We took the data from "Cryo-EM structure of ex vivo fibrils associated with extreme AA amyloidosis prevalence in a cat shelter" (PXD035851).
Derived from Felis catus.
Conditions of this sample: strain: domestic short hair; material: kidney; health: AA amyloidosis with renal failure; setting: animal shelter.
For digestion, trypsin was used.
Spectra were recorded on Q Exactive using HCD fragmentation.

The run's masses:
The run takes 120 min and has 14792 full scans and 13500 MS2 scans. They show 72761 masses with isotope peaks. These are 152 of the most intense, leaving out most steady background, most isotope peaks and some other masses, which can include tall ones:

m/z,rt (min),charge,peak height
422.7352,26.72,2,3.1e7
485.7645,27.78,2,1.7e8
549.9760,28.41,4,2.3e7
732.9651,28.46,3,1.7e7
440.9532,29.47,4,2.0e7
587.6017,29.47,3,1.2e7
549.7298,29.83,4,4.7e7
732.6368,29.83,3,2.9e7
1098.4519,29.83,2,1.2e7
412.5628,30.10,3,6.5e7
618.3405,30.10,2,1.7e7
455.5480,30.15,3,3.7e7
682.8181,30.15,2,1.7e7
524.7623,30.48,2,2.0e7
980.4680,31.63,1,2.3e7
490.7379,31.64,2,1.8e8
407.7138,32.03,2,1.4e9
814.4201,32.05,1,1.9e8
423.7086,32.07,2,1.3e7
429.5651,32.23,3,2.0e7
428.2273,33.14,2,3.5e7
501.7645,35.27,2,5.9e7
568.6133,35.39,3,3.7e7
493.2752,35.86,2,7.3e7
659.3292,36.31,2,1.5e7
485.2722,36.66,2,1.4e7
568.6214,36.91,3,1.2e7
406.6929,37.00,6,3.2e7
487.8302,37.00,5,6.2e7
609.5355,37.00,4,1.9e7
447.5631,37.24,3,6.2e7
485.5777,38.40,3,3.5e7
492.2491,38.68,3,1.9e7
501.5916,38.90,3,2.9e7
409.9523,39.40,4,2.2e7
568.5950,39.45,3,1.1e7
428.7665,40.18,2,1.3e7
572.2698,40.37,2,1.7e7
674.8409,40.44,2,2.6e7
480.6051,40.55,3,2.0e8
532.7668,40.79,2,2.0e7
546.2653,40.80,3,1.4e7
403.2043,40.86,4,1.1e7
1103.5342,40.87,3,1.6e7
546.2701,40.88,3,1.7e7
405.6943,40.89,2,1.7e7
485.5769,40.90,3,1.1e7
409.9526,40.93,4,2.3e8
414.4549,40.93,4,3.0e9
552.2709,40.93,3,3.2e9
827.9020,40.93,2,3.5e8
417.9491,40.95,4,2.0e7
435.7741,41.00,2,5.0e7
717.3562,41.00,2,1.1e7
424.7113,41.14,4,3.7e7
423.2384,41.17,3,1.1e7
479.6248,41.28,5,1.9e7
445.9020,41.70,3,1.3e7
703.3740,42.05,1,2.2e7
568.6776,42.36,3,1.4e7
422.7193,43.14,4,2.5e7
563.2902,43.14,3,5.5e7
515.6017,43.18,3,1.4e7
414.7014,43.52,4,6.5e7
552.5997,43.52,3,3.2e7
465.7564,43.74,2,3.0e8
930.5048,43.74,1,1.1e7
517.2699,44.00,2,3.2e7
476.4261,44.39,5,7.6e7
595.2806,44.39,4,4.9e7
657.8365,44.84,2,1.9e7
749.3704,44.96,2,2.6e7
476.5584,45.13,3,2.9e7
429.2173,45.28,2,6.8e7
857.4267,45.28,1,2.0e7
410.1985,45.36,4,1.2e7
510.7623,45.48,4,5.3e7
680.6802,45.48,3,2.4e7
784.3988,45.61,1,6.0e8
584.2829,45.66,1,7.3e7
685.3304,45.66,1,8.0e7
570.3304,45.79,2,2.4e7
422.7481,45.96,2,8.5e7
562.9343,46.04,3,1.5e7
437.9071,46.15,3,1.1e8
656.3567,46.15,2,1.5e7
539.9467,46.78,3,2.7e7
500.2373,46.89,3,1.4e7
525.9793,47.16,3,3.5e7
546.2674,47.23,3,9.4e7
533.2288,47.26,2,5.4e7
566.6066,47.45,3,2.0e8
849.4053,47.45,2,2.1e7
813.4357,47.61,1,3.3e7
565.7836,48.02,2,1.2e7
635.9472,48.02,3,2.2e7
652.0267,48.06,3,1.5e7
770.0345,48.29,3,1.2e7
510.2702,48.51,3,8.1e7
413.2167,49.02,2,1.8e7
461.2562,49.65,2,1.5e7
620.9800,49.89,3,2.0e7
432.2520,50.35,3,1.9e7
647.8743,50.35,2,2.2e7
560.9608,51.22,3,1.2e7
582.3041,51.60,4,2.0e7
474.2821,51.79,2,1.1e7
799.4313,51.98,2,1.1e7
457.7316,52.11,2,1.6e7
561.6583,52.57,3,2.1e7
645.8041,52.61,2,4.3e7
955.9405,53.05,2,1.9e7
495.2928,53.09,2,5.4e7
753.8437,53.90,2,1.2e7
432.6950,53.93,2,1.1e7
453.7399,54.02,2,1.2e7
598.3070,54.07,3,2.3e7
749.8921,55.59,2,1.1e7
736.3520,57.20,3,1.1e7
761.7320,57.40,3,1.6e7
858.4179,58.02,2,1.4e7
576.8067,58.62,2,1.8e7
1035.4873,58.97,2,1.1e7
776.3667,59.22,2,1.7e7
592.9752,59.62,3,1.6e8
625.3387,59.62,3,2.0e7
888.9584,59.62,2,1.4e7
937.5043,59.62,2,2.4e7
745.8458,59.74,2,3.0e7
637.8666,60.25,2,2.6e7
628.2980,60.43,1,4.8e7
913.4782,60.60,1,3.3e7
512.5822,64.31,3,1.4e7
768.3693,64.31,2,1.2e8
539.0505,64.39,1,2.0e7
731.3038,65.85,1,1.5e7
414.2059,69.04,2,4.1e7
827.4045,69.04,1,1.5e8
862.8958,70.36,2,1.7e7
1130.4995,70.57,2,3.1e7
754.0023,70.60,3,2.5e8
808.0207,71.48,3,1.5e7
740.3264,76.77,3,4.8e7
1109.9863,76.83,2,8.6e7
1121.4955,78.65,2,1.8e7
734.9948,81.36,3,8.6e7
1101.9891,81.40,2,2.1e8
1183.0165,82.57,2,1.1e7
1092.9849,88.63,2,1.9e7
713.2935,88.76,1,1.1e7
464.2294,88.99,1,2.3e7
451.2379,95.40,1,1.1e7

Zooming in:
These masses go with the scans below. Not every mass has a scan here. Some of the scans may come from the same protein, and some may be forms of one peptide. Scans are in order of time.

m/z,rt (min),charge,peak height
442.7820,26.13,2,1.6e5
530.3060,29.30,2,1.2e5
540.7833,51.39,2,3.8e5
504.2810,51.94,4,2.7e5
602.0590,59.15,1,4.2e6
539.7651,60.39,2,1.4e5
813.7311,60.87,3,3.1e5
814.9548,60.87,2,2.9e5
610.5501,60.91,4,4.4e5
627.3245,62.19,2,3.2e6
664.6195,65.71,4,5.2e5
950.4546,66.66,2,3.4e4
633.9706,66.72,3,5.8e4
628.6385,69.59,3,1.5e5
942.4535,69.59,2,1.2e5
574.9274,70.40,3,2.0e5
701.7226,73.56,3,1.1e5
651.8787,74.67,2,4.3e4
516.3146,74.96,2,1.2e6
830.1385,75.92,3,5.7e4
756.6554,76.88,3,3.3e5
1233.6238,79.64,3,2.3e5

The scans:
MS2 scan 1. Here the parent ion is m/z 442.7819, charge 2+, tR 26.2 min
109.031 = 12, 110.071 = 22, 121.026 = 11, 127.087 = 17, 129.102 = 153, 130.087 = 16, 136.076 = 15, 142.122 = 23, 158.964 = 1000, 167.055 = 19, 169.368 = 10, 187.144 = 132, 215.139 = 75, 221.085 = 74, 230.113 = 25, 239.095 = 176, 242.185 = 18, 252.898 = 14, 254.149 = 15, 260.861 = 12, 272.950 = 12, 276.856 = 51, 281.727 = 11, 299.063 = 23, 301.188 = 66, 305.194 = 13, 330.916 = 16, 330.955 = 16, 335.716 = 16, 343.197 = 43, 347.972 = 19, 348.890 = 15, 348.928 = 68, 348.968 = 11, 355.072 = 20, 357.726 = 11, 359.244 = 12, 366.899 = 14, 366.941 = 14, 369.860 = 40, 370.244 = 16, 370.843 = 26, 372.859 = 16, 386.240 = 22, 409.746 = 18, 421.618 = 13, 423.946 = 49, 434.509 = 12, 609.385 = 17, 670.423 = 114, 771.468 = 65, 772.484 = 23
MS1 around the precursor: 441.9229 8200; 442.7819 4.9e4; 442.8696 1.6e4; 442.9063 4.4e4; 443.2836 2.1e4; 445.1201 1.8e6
Best match: ITGALKPGK
Certainty: tentative, 60%
From: Lipopolysaccharide-binding protein (LBP, A0ABI8A2Q5), if the peptide is right
Peak assignments: y1-H2O (129.10), a2 (187.14), y7 (670.42), b2 (215.14), y3 (301.19), y8 (771.47), b4 (343.20), internal TGA (230.11), y8^2+ (386.24), y1-NH3 (130.09), internal GALK (370.24), y7^2+ (335.72), b3-H2O (254.15)

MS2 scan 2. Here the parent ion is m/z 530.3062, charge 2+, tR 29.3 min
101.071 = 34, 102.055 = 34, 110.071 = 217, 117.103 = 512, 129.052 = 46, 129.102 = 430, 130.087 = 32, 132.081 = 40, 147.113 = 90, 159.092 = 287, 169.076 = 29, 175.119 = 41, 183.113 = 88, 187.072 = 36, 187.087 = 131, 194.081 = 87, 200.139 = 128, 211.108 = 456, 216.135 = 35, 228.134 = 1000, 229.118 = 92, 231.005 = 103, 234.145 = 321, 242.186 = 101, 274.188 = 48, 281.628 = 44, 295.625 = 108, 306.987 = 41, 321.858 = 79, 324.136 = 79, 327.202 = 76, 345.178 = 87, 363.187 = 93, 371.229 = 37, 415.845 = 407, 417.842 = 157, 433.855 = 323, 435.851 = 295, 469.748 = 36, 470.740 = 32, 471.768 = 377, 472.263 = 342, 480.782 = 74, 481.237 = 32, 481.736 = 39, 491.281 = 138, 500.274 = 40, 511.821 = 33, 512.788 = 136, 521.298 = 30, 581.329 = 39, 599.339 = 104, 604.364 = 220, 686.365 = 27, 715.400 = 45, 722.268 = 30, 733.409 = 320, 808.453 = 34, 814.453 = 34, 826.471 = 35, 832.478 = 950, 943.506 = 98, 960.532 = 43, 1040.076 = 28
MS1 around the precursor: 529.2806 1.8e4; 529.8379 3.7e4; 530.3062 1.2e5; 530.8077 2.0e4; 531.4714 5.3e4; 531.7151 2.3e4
Best match: VQVELKESK
Certainty: confident, 99%
From: Lipopolysaccharide-binding protein (LBP, A0ABI8A2Q5)
Peak assignments: b2 (228.13), y7 (832.48), b2-NH3 (211.11), y1-H2O (129.10), y8-H2O^2+ (471.77), y8-NH3^2+ (472.26), y2 (234.15), y6 (733.41), y5 (604.36), y4 (491.28), a2 (200.14), internal LK (242.19), y8-NH3 (943.51), y3 (363.19), internal VE (229.12), y1 (147.11), y3-H2O (345.18), b3 (327.20), y6-H2O (715.40), y8 (960.53), internal ELKE (500.27), internal ELK (371.23), b7 (826.47), y2-H2O (216.14), immonium E (102.06), immonium Q (101.07), b7-H2O (808.45), y1-NH3 (130.09), precursor-H2O^2+ (521.30)

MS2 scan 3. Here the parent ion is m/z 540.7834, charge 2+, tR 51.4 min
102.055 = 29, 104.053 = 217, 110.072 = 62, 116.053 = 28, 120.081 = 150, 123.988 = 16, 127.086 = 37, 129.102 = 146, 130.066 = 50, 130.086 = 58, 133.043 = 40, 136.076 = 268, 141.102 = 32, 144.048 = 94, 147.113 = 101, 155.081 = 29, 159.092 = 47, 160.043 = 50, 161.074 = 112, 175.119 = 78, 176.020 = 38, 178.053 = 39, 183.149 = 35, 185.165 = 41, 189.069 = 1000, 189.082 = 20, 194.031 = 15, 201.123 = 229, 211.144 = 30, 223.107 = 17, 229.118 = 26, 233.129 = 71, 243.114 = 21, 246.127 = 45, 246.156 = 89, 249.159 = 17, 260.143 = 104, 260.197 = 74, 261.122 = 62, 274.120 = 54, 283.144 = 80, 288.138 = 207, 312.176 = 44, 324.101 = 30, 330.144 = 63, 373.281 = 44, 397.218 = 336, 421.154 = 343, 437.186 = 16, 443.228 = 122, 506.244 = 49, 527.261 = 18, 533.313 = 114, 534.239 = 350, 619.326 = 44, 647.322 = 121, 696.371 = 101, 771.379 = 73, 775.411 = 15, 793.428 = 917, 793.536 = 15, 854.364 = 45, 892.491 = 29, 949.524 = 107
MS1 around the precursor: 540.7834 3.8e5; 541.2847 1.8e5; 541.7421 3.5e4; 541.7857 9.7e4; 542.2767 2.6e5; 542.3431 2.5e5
Best match: MGVPYC[Carbamidomethyl]IIK
Certainty: confident, 99%
From: 60S ribosomal protein L7a (RPL7A, A0ABI7VU21)
Peak assignments: b2 (189.07), y6 (793.43), internal PYC[Carbamidomethyl]I (534.24), internal PYC[Carbamidomethyl] (421.15), y6^2+ (397.22), immonium Y (136.08), immonium M (104.05), b3 (288.14), y1-H2O (129.10), internal PYC[Carbamidomethyl]II (647.32), y4 (533.31), a2 (161.07), y8 (949.52), a3 (260.14), y1 (147.11), y5 (696.37), y2 (260.20), internal PY-CO (233.13), internal PY (261.12), y1-NH3 (130.09), internal C[Carbamidomethyl]I (274.12), internal C[Carbamidomethyl]I-CO (246.13), y3 (373.28), immonium C(cam) (133.04), internal YC[Carbamidomethyl] (324.10), y7 (892.49), internal YC[Carbamidomethyl]I (437.19)

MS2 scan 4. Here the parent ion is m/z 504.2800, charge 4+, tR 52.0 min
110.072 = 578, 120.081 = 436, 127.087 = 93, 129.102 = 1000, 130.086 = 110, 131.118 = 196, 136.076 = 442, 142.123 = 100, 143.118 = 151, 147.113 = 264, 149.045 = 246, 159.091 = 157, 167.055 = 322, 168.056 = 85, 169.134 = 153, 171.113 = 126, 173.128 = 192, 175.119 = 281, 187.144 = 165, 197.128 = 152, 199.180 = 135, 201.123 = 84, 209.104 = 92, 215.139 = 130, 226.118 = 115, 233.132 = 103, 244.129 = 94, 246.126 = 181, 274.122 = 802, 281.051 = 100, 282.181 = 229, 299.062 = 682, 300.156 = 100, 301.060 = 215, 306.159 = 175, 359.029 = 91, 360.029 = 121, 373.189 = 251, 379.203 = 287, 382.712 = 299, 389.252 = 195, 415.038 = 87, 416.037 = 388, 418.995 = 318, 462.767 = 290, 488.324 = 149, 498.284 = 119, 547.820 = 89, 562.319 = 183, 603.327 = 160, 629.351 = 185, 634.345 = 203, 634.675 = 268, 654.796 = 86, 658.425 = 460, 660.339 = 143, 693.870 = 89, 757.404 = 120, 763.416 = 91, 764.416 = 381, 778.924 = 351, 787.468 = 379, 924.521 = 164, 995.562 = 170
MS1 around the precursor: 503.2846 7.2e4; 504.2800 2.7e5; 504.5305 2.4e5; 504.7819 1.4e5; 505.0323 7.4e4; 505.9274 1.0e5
Best match: ITDKGLEYVAHEGLVTLR
Certainty: confident, 99%
From: Lipopolysaccharide-binding protein (LBP, A0ABI8A2Q5)
Peak assignments: immonium H (110.07), y6 (658.43), immonium Y (136.08), y7 (787.47), y14^2+ (778.92), y8^2+ (462.77), b7^2+ (379.20), y1 (175.12), y17^3+ M+1 (634.68), y17^3+ (634.35), y3 (389.25), y11^2+ (629.35), y15^3+ (562.32), y9 (995.56), a2 (187.14), y8 (924.52), b2-H2O (197.13), y4 (488.32), b2 (215.14), b7 (757.40), y9^2+ (498.28), internal GLE (300.16), y12^2+ (693.87), y10^2+ (547.82)

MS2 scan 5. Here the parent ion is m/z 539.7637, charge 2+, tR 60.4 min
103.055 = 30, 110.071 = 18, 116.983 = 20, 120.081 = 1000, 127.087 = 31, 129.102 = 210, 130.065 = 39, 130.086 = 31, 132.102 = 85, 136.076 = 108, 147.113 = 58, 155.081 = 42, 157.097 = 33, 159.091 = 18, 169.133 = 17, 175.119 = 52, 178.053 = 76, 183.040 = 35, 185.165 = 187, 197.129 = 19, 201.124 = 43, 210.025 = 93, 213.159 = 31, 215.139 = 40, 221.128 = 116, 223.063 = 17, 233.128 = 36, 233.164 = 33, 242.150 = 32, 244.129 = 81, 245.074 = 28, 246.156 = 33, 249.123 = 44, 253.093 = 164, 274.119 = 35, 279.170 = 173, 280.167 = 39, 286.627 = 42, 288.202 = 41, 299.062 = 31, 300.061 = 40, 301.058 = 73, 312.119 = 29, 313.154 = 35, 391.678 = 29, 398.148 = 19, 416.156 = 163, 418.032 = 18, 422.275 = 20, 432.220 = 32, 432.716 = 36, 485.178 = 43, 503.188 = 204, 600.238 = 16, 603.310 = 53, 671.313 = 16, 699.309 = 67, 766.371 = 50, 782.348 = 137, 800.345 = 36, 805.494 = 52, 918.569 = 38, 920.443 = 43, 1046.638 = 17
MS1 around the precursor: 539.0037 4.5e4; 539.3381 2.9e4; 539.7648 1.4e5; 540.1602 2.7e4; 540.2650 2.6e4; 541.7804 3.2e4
Best match: DHYSPVTFL
Certainty: confident, 99%
From: Lipopolysaccharide-binding protein (LBP, A0ABI8A2Q5)
Peak assignments: immonium F (120.08), b4 (503.19), y2 (279.17), b2 (253.09), b3 (416.16), b7-H2O (782.35), internal TF-CO (221.13), immonium Y (136.08), y1 (132.10), b6 (699.31), internal TF (249.12), internal VT (201.12), b4-H2O (485.18), b7-H2O^2+ (391.68), b3-H2O (398.15), internal PV (197.13), immonium H (110.07), internal PV-CO (169.13), b5 (600.24), a6 (671.31)

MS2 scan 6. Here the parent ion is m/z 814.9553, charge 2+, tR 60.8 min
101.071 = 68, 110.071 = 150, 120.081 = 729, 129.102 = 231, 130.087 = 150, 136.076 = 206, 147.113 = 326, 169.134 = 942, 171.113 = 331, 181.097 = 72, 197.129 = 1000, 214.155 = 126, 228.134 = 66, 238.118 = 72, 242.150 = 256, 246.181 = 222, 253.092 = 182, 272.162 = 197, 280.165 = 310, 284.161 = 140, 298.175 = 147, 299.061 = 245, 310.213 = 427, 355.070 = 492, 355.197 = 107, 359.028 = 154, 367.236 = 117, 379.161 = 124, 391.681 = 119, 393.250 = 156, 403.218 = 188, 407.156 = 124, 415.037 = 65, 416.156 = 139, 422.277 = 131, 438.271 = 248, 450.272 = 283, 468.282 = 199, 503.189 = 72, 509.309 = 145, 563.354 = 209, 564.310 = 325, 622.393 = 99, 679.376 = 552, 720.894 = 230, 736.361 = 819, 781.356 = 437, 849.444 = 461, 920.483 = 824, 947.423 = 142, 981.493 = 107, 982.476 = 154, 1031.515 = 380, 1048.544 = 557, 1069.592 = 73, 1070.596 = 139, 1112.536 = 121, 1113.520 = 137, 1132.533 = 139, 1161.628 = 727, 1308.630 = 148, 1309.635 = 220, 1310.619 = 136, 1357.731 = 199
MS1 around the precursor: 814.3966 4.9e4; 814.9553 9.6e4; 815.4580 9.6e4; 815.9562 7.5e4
Best match: LGTPVLQALGDGNFVK
Certainty: confident, 99%
From: phosphoenolpyruvate carboxykinase (GTP) (PCK2, A0ABI7ZXR9)
Peak assignments: internal PV (197.13), internal PV-CO (169.13), y9 (920.48), y7 (736.36), immonium F (120.08), y11 (1161.63), y10 (1048.54), y13^2+ (679.38), y8 (849.44), internal PVL (310.21), y10-NH3 (1031.52), b2 (171.11), y1 (147.11), y5 (564.31), internal TPV-H2O (280.17), b5-H2O (450.27), internal LQ (242.15), internal PVLQ (438.27), y1-H2O (129.10), y14-H2O^2+ (720.89), y2 (246.18), b6-H2O (563.35), b5 (468.28), b3 (272.16), y3 (393.25), y1-NH3 (130.09), internal TPV (298.18), internal PVLQA (509.31), internal LQ-CO (214.16), internal GTPV (355.20), internal PVLQAL (622.39), immonium Q (101.07)
Likely interfering peptide: DHYSPVTFLAPVMSLPEEHNR (3+), giving b2 (253.09), b3 (416.16), b4 (503.19), y6 (781.36), b8 (947.42), y11 (1308.63)

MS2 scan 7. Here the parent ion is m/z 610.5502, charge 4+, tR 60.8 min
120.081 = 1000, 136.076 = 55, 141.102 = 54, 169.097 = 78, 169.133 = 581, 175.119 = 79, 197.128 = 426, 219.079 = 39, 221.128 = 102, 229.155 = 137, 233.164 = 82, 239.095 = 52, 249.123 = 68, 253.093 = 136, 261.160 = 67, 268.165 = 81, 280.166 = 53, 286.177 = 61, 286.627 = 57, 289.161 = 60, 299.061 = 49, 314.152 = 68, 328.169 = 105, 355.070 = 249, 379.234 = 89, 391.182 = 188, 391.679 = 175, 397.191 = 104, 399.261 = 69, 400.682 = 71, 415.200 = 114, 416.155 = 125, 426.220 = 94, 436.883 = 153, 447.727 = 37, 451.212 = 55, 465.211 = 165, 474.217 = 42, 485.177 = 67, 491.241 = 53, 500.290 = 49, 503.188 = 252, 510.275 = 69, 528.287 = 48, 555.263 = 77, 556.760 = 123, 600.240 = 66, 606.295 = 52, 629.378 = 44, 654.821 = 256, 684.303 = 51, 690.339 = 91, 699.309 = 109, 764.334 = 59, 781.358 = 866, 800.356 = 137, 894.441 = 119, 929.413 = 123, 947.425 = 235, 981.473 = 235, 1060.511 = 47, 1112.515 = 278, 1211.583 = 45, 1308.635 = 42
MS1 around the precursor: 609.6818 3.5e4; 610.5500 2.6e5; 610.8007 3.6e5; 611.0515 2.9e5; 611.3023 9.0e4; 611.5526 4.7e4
Relative to scan 5, the neutral mass is about 1360.66 Da heavier. Recurring here: scan 5's b2, b3, b4, b5 and b6.
Best match: DHYSPVTFLAPVMSLPEEHNR
Certainty: confident, 99%
From: Lipopolysaccharide-binding protein (LBP, A0ABI8A2Q5)
Peak assignments: immonium F (120.08), y6 (781.36), internal PV-CO (169.13), internal PV (197.13), y9 (1112.52), y11^2+ (654.82), b4 (503.19), b8 (947.43), y8 (981.47), y6^2+ (391.18), b7-H2O^2+ (391.68), b8-H2O^2+ (465.21), y11^3+ (436.88), b7 (800.36), b2 (253.09), b3 (416.16), b8-H2O (929.41), y9^2+ (556.76), y7 (894.44), internal PVMS (415.20), b6 (699.31), internal PVM (328.17), internal TF-CO (221.13), y3 (426.22), y12^2+ (690.34), internal FL-CO (233.16), internal APV (268.17), y1 (175.12), internal AP (169.10), y4 (555.26), b7^2+ (400.68), internal TF (249.12), internal FL (261.16), b4-H2O (485.18), b5 (600.24), y2 (289.16), y6-NH3 (764.33), immonium Y (136.08), internal AP-CO (141.10), y8^2+ (491.24), y10^2+ (606.30), y5 (684.30), internal PVMSL (528.29), b9 (1060.51), y10 (1211.58), b8^2+ (474.22), y11 (1308.64), internal MS (219.08), y7^2+ (447.73)

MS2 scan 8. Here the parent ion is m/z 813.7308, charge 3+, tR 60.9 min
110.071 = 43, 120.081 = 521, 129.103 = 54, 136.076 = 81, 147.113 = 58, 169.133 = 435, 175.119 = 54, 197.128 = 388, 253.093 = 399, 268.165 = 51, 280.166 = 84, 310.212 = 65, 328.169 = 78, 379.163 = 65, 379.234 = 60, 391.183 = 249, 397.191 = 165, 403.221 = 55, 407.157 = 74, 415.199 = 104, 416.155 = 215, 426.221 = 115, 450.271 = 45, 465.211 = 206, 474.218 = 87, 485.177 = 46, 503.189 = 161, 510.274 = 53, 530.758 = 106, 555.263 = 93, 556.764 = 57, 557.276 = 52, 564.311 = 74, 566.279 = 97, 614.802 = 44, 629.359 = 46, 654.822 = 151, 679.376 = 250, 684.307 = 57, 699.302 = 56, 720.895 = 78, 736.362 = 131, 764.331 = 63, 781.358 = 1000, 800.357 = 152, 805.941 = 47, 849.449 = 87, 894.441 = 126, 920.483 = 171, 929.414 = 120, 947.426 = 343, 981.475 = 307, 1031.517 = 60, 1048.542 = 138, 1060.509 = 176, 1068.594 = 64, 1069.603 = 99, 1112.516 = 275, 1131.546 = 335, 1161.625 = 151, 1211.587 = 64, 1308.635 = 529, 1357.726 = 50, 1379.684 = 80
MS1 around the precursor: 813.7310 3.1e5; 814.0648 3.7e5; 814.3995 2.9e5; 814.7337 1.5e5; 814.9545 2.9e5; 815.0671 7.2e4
The same neutral mass as scan 7, in a different charge state and at about the same time. Shared peaks include that scan's y6^2+, y7, y8, y9, y9^2+, y10, y11 and y11^2+.
Best match: DHYSPVTFLAPVMSLPEEHNR
Certainty: confident, 99%
From: Lipopolysaccharide-binding protein (LBP, A0ABI8A2Q5)
Peak assignments: y6 (781.36), y11 (1308.64), immonium F (120.08), internal PV-CO (169.13), b2 (253.09), internal PV (197.13), b8 (947.43), b10 (1131.55), y8 (981.48), y9 (1112.52), y6^2+ (391.18), b3 (416.16), b8-H2O^2+ (465.21), b9 (1060.51), y16^2+ (920.48), b4 (503.19), b7 (800.36), y11^2+ (654.82), y7 (894.44), b8-H2O (929.41), y3 (426.22), b9^2+ (530.76), internal PVMS (415.20), b10^2+ (566.28), y4 (555.26), b8^2+ (474.22), immonium Y (136.08), y12 (1379.68), internal PVM (328.17), y10 (1211.59), y6-NH3 (764.33), y5 (684.31), y9^2+ (556.76), y1 (175.12), b10-H2O^2+ (557.28), internal APV (268.17), b4-H2O (485.18), b11^2+ (614.80), immonium H (110.07)

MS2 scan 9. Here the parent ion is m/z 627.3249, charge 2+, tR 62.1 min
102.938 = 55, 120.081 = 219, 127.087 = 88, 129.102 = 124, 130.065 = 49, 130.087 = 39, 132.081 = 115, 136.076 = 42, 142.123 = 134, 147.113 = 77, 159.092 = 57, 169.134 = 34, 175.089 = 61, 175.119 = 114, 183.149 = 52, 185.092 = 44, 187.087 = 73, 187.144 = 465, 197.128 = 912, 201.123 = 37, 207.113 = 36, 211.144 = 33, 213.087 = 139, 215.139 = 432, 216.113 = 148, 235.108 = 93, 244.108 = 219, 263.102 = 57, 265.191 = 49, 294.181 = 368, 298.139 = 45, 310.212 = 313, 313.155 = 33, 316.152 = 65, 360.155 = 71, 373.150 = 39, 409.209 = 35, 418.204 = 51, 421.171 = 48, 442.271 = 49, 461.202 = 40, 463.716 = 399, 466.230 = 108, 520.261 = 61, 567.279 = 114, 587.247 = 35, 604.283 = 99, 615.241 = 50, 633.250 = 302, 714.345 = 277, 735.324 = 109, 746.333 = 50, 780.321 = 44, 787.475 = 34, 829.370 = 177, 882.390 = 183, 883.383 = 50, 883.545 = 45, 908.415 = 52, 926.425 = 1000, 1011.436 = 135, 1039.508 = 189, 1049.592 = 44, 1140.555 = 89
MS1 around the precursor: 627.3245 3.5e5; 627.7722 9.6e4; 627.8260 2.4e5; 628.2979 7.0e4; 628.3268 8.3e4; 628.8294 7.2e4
Best match: ITLPDFTGDFK
Certainty: confident, 99%
From: Lipopolysaccharide-binding protein (LBP, A0ABI8A2Q5)
Peak assignments: y8 (926.43), b2-H2O (197.13), a2 (187.14), b2 (215.14), y8^2+ (463.72), y2 (294.18), b3-H2O (310.21), internal PDFTGD (633.25), y6 (714.35), immonium F (120.08), y9 (1039.51), y7 (829.37), internal PD (213.09), y1-H2O (129.10), y5 (567.28), y4 (466.23), internal DF-CO (235.11), y10 (1140.56), y1 (147.11), internal PDF (360.16), y9^2+ (520.26), internal DF (263.10), internal LP-CO (183.15), y8-H2O (908.42), internal DFTG (421.17), internal PD-CO (185.09), internal PDFT (461.20), y1-NH3 (130.09), y3 (409.21), internal LP (211.14)

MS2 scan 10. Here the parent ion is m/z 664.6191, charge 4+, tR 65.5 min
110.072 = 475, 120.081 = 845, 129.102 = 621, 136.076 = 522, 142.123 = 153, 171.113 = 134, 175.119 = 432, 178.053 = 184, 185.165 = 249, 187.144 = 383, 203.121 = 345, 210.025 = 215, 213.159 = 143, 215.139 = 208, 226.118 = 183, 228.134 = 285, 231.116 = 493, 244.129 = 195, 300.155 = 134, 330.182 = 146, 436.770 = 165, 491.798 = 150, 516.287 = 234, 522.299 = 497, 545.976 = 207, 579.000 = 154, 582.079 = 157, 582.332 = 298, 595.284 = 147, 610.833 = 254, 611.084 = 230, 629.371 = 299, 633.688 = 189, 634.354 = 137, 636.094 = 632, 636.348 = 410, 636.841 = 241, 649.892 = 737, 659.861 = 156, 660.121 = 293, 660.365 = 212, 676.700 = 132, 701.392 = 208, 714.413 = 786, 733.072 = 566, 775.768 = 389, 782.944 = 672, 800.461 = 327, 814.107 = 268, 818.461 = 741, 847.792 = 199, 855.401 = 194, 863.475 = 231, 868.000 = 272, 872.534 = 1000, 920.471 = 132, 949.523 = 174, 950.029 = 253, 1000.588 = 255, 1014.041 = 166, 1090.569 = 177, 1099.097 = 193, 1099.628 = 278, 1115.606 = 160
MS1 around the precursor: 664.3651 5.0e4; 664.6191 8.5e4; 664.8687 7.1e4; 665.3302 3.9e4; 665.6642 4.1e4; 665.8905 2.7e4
Best match: ITDKGLEYVAHEGLVTLREELLR as its M+1 isotope
Certainty: confident, 99%
From: Lipopolysaccharide-binding protein (LBP, A0ABI8A2Q5)
Peak assignments: y12^2+ (714.41), y14^2+ (818.46), y11^2+ (649.89), y13^2+ (782.94), y22^4+ (636.09), y19^3+ (733.07), immonium Y (136.08), y13^3+ (522.30), immonium H (110.07), y1 (175.12), y22^4+ M+1 (636.35), y20^3+ (775.77), a2 (187.14), y20^4+ M+1 (582.33), y15^2+ (868.00), y21^3+ (814.11), y21^4+ (610.83), y16^2+ M+1 (950.03), internal LV-CO (185.17), y21^4+ M+1 (611.08), b2 (215.14), y14^3+ (545.98), y22^3+ (847.79), internal DK (244.13), y19^2+ (1099.10), b10 (1090.57), y16^2+ (949.52), y17^2+ (1014.04), y20^4+ (582.08), precursor-H2O^4+ (659.86), y15^3+ (579.00), internal LV (213.16), internal GLE (300.16), internal GL (171.11), b8 (920.47)

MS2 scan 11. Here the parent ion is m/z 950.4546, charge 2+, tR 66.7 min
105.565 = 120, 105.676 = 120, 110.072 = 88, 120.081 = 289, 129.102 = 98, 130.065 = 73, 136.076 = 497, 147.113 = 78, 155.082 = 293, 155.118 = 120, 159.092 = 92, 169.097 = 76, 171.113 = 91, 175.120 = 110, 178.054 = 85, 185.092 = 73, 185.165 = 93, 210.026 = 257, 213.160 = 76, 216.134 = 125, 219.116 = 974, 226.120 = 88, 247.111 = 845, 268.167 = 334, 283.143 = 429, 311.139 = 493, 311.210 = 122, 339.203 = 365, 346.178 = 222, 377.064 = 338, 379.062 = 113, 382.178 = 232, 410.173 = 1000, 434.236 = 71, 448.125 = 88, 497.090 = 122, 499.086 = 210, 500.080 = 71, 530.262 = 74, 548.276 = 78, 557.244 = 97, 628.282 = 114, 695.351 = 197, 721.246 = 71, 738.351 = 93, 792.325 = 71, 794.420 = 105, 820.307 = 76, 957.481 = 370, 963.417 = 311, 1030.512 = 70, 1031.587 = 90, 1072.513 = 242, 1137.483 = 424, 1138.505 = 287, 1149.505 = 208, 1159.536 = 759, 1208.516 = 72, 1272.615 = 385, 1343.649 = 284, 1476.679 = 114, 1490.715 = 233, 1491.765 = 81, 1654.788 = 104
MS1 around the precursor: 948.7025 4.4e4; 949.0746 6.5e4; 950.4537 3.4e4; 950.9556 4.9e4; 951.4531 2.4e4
Best match: M[Oxidation]VYFAISDYVFNTASR
Certainty: confident, 99%
From: Lipopolysaccharide-binding protein (LBP, A0ABI8A2Q5)
Peak assignments: b3 (410.17), a2 (219.12), b2 (247.11), y10 (1159.54), immonium Y (136.08), internal YF (311.14), internal YF-CO (283.14), y11 (1272.62), y8 (957.48), immonium F (120.08), y12 (1343.65), y9 (1072.51), y13 (1490.72), a3 (382.18), b3-CH4SO (346.18), y6 (695.35), b5 (628.28), y1 (175.12), y7 (794.42), b4 (557.24), y5 (548.28), y5-H2O (530.26), y4 (434.24)

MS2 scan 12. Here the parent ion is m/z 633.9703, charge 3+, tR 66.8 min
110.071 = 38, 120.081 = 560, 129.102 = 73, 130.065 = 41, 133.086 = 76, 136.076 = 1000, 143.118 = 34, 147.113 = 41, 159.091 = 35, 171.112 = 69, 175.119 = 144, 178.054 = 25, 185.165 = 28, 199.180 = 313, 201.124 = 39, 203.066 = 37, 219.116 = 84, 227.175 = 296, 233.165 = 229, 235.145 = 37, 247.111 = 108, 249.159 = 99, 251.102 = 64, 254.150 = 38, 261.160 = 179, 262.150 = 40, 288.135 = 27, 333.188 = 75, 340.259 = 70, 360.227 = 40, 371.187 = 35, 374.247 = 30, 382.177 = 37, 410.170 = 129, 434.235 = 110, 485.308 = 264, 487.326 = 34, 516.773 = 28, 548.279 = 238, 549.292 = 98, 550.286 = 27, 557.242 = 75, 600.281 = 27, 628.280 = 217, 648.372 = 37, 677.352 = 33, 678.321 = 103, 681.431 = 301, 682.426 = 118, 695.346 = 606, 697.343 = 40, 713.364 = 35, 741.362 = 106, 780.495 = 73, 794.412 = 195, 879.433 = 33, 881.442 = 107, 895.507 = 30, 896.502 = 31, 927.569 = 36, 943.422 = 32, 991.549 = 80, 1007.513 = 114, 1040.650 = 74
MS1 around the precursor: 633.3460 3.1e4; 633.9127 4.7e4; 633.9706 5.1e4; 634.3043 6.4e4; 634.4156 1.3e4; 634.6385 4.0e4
The same neutral mass as scan 11, in a different charge state and at about the same time. Shared peaks include scan 11's b3, b4, b5, y1, y4, y5, y6 and y7.
Best match: M[Oxidation]VYFAISDYVFNTASR
Certainty: confident, 99%
From: Lipopolysaccharide-binding protein (LBP, A0ABI8A2Q5)
Peak assignments: immonium Y (136.08), y6 (695.35), immonium F (120.08), y5 (548.28), b5 (628.28), y7 (794.41), y1 (175.12), b3 (410.17), y4 (434.24), b2 (247.11), b6 (741.36), y6-NH3 (678.32), a2 (219.12), y3 (333.19), b4 (557.24), y2 (262.15), internal IS (201.12), a3 (382.18), internal SD (203.07), a6 (713.36), b8 (943.42), a5 (600.28)

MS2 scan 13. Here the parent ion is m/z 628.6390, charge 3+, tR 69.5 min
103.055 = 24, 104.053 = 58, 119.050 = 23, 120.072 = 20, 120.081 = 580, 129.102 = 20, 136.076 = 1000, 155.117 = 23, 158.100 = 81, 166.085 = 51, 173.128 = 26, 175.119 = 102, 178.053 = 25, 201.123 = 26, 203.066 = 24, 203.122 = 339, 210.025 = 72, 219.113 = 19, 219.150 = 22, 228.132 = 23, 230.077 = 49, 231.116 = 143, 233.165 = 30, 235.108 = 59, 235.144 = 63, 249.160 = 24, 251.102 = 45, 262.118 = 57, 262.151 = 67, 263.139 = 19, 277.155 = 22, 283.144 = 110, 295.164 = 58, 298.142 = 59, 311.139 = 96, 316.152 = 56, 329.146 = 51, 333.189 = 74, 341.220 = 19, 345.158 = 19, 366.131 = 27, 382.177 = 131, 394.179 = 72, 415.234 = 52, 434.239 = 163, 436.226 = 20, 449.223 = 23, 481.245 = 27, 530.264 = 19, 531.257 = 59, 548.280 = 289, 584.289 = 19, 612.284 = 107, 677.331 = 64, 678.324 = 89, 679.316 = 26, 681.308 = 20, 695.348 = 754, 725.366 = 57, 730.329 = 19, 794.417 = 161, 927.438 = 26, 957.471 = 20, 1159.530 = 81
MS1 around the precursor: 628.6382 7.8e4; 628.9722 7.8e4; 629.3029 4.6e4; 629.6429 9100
Relative to scan 12, this peptide measures about 15.99 Da lighter. Recurring here: scan 12's y1, y2, y3, y4, y5, y6 and y7. Shifted by that mass: scan 12's b2 to 231.12, b3 to 394.18, b5 to 612.28, b6 to 725.37, b8 to 927.44.
Best match: MVYFAISDYVFNTASR
Certainty: confident, 99%
From: Lipopolysaccharide-binding protein (LBP, A0ABI8A2Q5)
Peak assignments: immonium Y (136.08), y6 (695.35), immonium F (120.08), a2 (203.12), y5 (548.28), y4 (434.24), y7 (794.42), b2 (231.12), internal YFA (382.18), internal YF-CO (283.14), b5 (612.28), y1 (175.12), internal YF (311.14), y6-NH3 (678.32), y10 (1159.53), y3 (333.19), b3 (394.18), y2 (262.15), y6-H2O (677.33), internal VY-CO (235.14), internal ISD-H2O (298.14), y5-NH3 (531.26), immonium M (104.05), internal FN (262.12), b6 (725.37), internal ISD (316.15), internal VYFA (481.25), internal SDY (366.13), b8 (927.44), internal IS-CO (173.13), internal IS (201.12), internal SD (203.07), y8 (957.47), internal FA (219.11), a5 (584.29), internal VY (263.14), y5-H2O (530.26)

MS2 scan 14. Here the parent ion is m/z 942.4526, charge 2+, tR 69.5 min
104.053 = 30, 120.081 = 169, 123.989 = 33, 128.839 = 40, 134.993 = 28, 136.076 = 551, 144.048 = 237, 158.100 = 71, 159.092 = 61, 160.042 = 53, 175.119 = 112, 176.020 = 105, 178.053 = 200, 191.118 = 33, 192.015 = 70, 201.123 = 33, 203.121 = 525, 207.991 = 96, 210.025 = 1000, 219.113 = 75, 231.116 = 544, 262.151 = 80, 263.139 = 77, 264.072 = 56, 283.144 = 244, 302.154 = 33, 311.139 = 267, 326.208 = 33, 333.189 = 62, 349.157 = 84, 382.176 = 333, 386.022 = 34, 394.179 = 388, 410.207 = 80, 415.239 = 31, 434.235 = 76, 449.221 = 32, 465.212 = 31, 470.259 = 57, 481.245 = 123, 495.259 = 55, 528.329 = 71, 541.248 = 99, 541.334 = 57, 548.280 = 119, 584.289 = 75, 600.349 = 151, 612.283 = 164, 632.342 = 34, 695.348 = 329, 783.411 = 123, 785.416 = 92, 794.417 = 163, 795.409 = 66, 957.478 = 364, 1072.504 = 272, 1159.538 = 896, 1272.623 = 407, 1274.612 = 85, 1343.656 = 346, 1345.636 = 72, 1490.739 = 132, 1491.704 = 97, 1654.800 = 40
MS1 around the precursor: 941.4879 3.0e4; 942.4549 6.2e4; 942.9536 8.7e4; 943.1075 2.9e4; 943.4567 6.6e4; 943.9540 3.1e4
Same neutral mass as scan 13, at another charge and at about the same time. The peaks in common include scan 13's y2, y3, y4, y5, y6, y7, y8 and y10.
Best match: MVYFAISDYVFNTASR
Certainty: confident, 99%
From: Lipopolysaccharide-binding protein (LBP, A0ABI8A2Q5)
Peak assignments: y10 (1159.54), immonium Y (136.08), b2 (231.12), a2 (203.12), y11 (1272.62), b3 (394.18), y8 (957.48), y12 (1343.66), internal YFA (382.18), y6 (695.35), y9 (1072.50), internal YF (311.14), internal YF-CO (283.14), immonium F (120.08), b5 (612.28), y7 (794.42), y13 (1490.74), internal VYFA (481.25), y5 (548.28), y1 (175.12), b4 (541.25), internal VYF (410.21), y2 (262.15), internal VY (263.14), y4 (434.24), internal FA (219.11), a5 (584.29), y3 (333.19), internal YFAI (495.26), internal IS (201.12), internal FA-CO (191.12), immonium M (104.05)

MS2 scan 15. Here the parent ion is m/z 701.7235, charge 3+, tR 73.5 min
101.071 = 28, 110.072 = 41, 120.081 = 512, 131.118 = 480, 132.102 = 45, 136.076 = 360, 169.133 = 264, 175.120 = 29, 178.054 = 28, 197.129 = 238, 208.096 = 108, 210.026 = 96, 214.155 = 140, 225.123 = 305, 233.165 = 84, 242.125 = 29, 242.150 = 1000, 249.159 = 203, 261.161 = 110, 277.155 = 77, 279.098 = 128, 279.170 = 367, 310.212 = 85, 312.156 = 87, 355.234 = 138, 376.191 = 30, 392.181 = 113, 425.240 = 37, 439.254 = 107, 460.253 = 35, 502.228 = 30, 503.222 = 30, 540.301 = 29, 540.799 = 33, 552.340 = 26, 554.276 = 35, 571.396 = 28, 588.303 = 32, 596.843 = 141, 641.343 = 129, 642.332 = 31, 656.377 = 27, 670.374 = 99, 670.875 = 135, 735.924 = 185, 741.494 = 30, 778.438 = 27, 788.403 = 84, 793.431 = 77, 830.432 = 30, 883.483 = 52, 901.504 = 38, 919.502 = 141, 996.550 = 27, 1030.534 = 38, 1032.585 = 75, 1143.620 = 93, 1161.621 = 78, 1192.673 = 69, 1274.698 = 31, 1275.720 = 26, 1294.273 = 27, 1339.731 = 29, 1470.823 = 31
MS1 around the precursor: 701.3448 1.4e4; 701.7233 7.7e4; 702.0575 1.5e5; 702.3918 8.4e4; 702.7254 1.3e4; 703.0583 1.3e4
Best match: IQLYDPVLEIHKDFLFL
Certainty: confident, 99%
From: Lipopolysaccharide-binding protein (LBP, A0ABI8A2Q5)
Peak assignments: b2 (242.15), immonium F (120.08), y2 (279.17), immonium Y (136.08), b2-NH3 (225.12), internal PV-CO (169.13), internal PV (197.13), internal LY-CO (249.16), y12^2+ (735.92), y7 (919.50), a2 (214.16), b3 (355.23), internal YD (279.10), internal LYD (392.18), y2-H2O (261.16), internal PVLE (439.25), y9-H2O (1143.62), internal DPV (312.16), internal PVL (310.21), y9 (1161.62), internal LY (277.16), y13^2+ (793.43), y8 (1032.59), y1 (132.10), immonium H (110.07), y7-H2O (901.50), internal DPVL (425.24), y7^2+ (460.25), y12 (1470.82), y10 (1274.70), immonium Q (101.07), internal PVLEI (552.34)

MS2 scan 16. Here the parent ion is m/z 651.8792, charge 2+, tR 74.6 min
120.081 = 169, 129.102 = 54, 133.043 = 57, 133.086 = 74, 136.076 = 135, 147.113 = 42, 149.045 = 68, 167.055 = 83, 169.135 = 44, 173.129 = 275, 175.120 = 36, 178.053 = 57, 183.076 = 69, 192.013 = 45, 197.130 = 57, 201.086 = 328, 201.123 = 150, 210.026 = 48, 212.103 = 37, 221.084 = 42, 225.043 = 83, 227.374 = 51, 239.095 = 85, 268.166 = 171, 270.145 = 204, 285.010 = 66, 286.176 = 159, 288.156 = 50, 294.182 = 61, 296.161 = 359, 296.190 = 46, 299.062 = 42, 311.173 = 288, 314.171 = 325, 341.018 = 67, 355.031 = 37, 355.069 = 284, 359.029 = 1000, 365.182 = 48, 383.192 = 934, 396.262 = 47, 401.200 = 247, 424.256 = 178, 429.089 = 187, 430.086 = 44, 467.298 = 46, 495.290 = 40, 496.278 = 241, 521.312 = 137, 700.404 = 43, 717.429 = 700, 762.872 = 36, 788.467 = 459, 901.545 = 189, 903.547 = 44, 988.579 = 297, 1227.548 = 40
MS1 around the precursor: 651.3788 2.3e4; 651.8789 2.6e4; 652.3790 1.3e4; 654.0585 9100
Best match: none found

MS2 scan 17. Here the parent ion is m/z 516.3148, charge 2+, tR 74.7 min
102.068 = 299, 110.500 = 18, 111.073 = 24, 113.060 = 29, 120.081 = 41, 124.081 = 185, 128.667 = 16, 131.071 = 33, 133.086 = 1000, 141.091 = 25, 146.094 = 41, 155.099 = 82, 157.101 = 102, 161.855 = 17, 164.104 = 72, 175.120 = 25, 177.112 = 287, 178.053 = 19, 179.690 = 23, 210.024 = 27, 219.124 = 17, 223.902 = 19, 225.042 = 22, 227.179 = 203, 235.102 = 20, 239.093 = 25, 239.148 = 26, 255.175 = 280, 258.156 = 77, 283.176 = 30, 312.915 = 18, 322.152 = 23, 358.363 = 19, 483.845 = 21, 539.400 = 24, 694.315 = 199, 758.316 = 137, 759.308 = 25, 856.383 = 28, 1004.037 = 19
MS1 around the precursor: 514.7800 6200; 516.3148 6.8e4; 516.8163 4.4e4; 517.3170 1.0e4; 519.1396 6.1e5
Best match: none found

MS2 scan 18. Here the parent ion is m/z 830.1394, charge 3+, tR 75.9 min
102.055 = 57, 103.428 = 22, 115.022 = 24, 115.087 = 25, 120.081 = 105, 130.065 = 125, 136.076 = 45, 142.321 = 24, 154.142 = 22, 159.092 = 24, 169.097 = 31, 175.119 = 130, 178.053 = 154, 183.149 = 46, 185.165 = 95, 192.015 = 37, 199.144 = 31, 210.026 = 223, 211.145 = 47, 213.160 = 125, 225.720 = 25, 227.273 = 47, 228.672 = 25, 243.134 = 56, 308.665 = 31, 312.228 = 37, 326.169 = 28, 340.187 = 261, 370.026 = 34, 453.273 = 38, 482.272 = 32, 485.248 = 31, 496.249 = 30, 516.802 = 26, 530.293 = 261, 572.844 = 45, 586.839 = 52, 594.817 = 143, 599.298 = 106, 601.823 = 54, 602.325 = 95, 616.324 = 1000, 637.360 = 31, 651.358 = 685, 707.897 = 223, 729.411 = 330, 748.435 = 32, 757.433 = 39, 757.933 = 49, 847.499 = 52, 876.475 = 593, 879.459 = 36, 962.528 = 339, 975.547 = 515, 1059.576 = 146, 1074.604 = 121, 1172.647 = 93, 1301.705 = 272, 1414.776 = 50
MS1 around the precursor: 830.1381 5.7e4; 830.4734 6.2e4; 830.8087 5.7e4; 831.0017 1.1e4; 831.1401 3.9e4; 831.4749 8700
Best match: LVVIAHDVDPIELVVFLPALC[Carbamidomethyl]R
Certainty: confident, 99%
From: 60S ribosomal protein L7a (RPL7A, A0ABI7VU21)
Peak assignments: y5 (616.32), b12^2+ (651.36), y7 (876.48), y8 (975.55), b9 (962.53), y6 (729.41), b12 (1301.71), b10^2+ (530.29), internal PIE (340.19), b13^2+ (707.90), b10 (1059.58), y1 (175.12), b2 (213.16), y9 (1074.60), y5-NH3 (599.30), immonium F (120.08), a2 (185.17), b11 (1172.65), immonium E (102.06), internal IE (243.13), b8 (847.50), b11^2+ (586.84), b13 (1414.78), b14^2+ M+1 (757.93), internal PI (211.15), internal PI-CO (183.15), b14^2+ (757.43), internal PIEL (453.27), b3 (312.23), b7 (748.44), internal VV (199.14), y5^2+ (308.67), internal PA (169.10), internal DPI (326.17)

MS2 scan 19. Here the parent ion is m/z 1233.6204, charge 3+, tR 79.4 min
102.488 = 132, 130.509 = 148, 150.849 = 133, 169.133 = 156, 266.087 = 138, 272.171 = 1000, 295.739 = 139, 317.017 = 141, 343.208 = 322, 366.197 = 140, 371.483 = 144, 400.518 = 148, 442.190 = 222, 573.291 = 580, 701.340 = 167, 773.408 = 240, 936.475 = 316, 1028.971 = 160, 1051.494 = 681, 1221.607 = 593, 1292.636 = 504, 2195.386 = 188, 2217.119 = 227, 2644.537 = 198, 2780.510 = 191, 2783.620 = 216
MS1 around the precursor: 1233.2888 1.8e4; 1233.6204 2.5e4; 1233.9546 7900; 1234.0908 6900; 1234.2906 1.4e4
Best match: SVASDLQPYLQTLPVTTEIDSFAGIDYSLTEAPR as its M+1 isotope
Certainty: fairly confident, 85%
From: Lipopolysaccharide-binding protein (LBP, A0ABI8A2Q5)
Peak assignments: y2 (272.17), y9 (1051.49), y11 (1221.61), b6 (573.29), y12 (1292.64), y3 (343.21), y8 (936.48), y7 (773.41), b5-H2O (442.19), b7 (701.34)

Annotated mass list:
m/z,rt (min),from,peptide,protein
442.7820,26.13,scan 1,ITGALKPGK (uncertain),"LBP, if the peptide is right"
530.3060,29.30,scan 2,VQVELKESK,LBP
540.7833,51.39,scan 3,MGVPYC[Carbamidomethyl]IIK,RPL7A
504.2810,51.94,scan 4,ITDKGLEYVAHEGLVTLR,LBP
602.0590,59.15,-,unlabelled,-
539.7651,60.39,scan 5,DHYSPVTFL,LBP
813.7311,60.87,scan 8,DHYSPVTFLAPVMSLPEEHNR,LBP
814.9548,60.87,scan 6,LGTPVLQALGDGNFVK,PCK2
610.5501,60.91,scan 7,DHYSPVTFLAPVMSLPEEHNR,LBP
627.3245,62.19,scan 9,ITLPDFTGDFK,LBP
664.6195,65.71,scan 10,ITDKGLEYVAHEGLVTLREELLR as its M+1 isotope,LBP
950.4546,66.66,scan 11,M[Oxidation]VYFAISDYVFNTASR,LBP
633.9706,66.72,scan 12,M[Oxidation]VYFAISDYVFNTASR,LBP
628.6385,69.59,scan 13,MVYFAISDYVFNTASR,LBP
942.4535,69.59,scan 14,MVYFAISDYVFNTASR,LBP
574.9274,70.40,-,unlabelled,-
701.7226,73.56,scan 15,IQLYDPVLEIHKDFLFL,LBP
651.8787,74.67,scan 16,unlabelled,-
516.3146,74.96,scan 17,unlabelled,-
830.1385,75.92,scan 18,LVVIAHDVDPIELVVFLPALC[Carbamidomethyl]R,RPL7A
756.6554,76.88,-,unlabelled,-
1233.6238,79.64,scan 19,SVASDLQPYLQTLPVTTEIDSFAGIDYSLTEAPR as its M+1 isotope,LBP

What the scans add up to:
- Scans 2, 4, 5, 7, 8, 9, 10, 11, 12, 13, 14, 15 and 19: 9 peptides of Lipopolysaccharide-binding protein (LBP, A0ABI8A2Q5). These scans cover residues 34-67, 204-237, 271-307, 423-431 and 472-488 of its 497 residues. Scan 1 may belong here too.
- Scans 3 and 18: 2 peptides of 60S ribosomal protein L7a (RPL7A, A0ABI7VU21). These scans cover residues 176-197 and 199-207 of its 288 residues.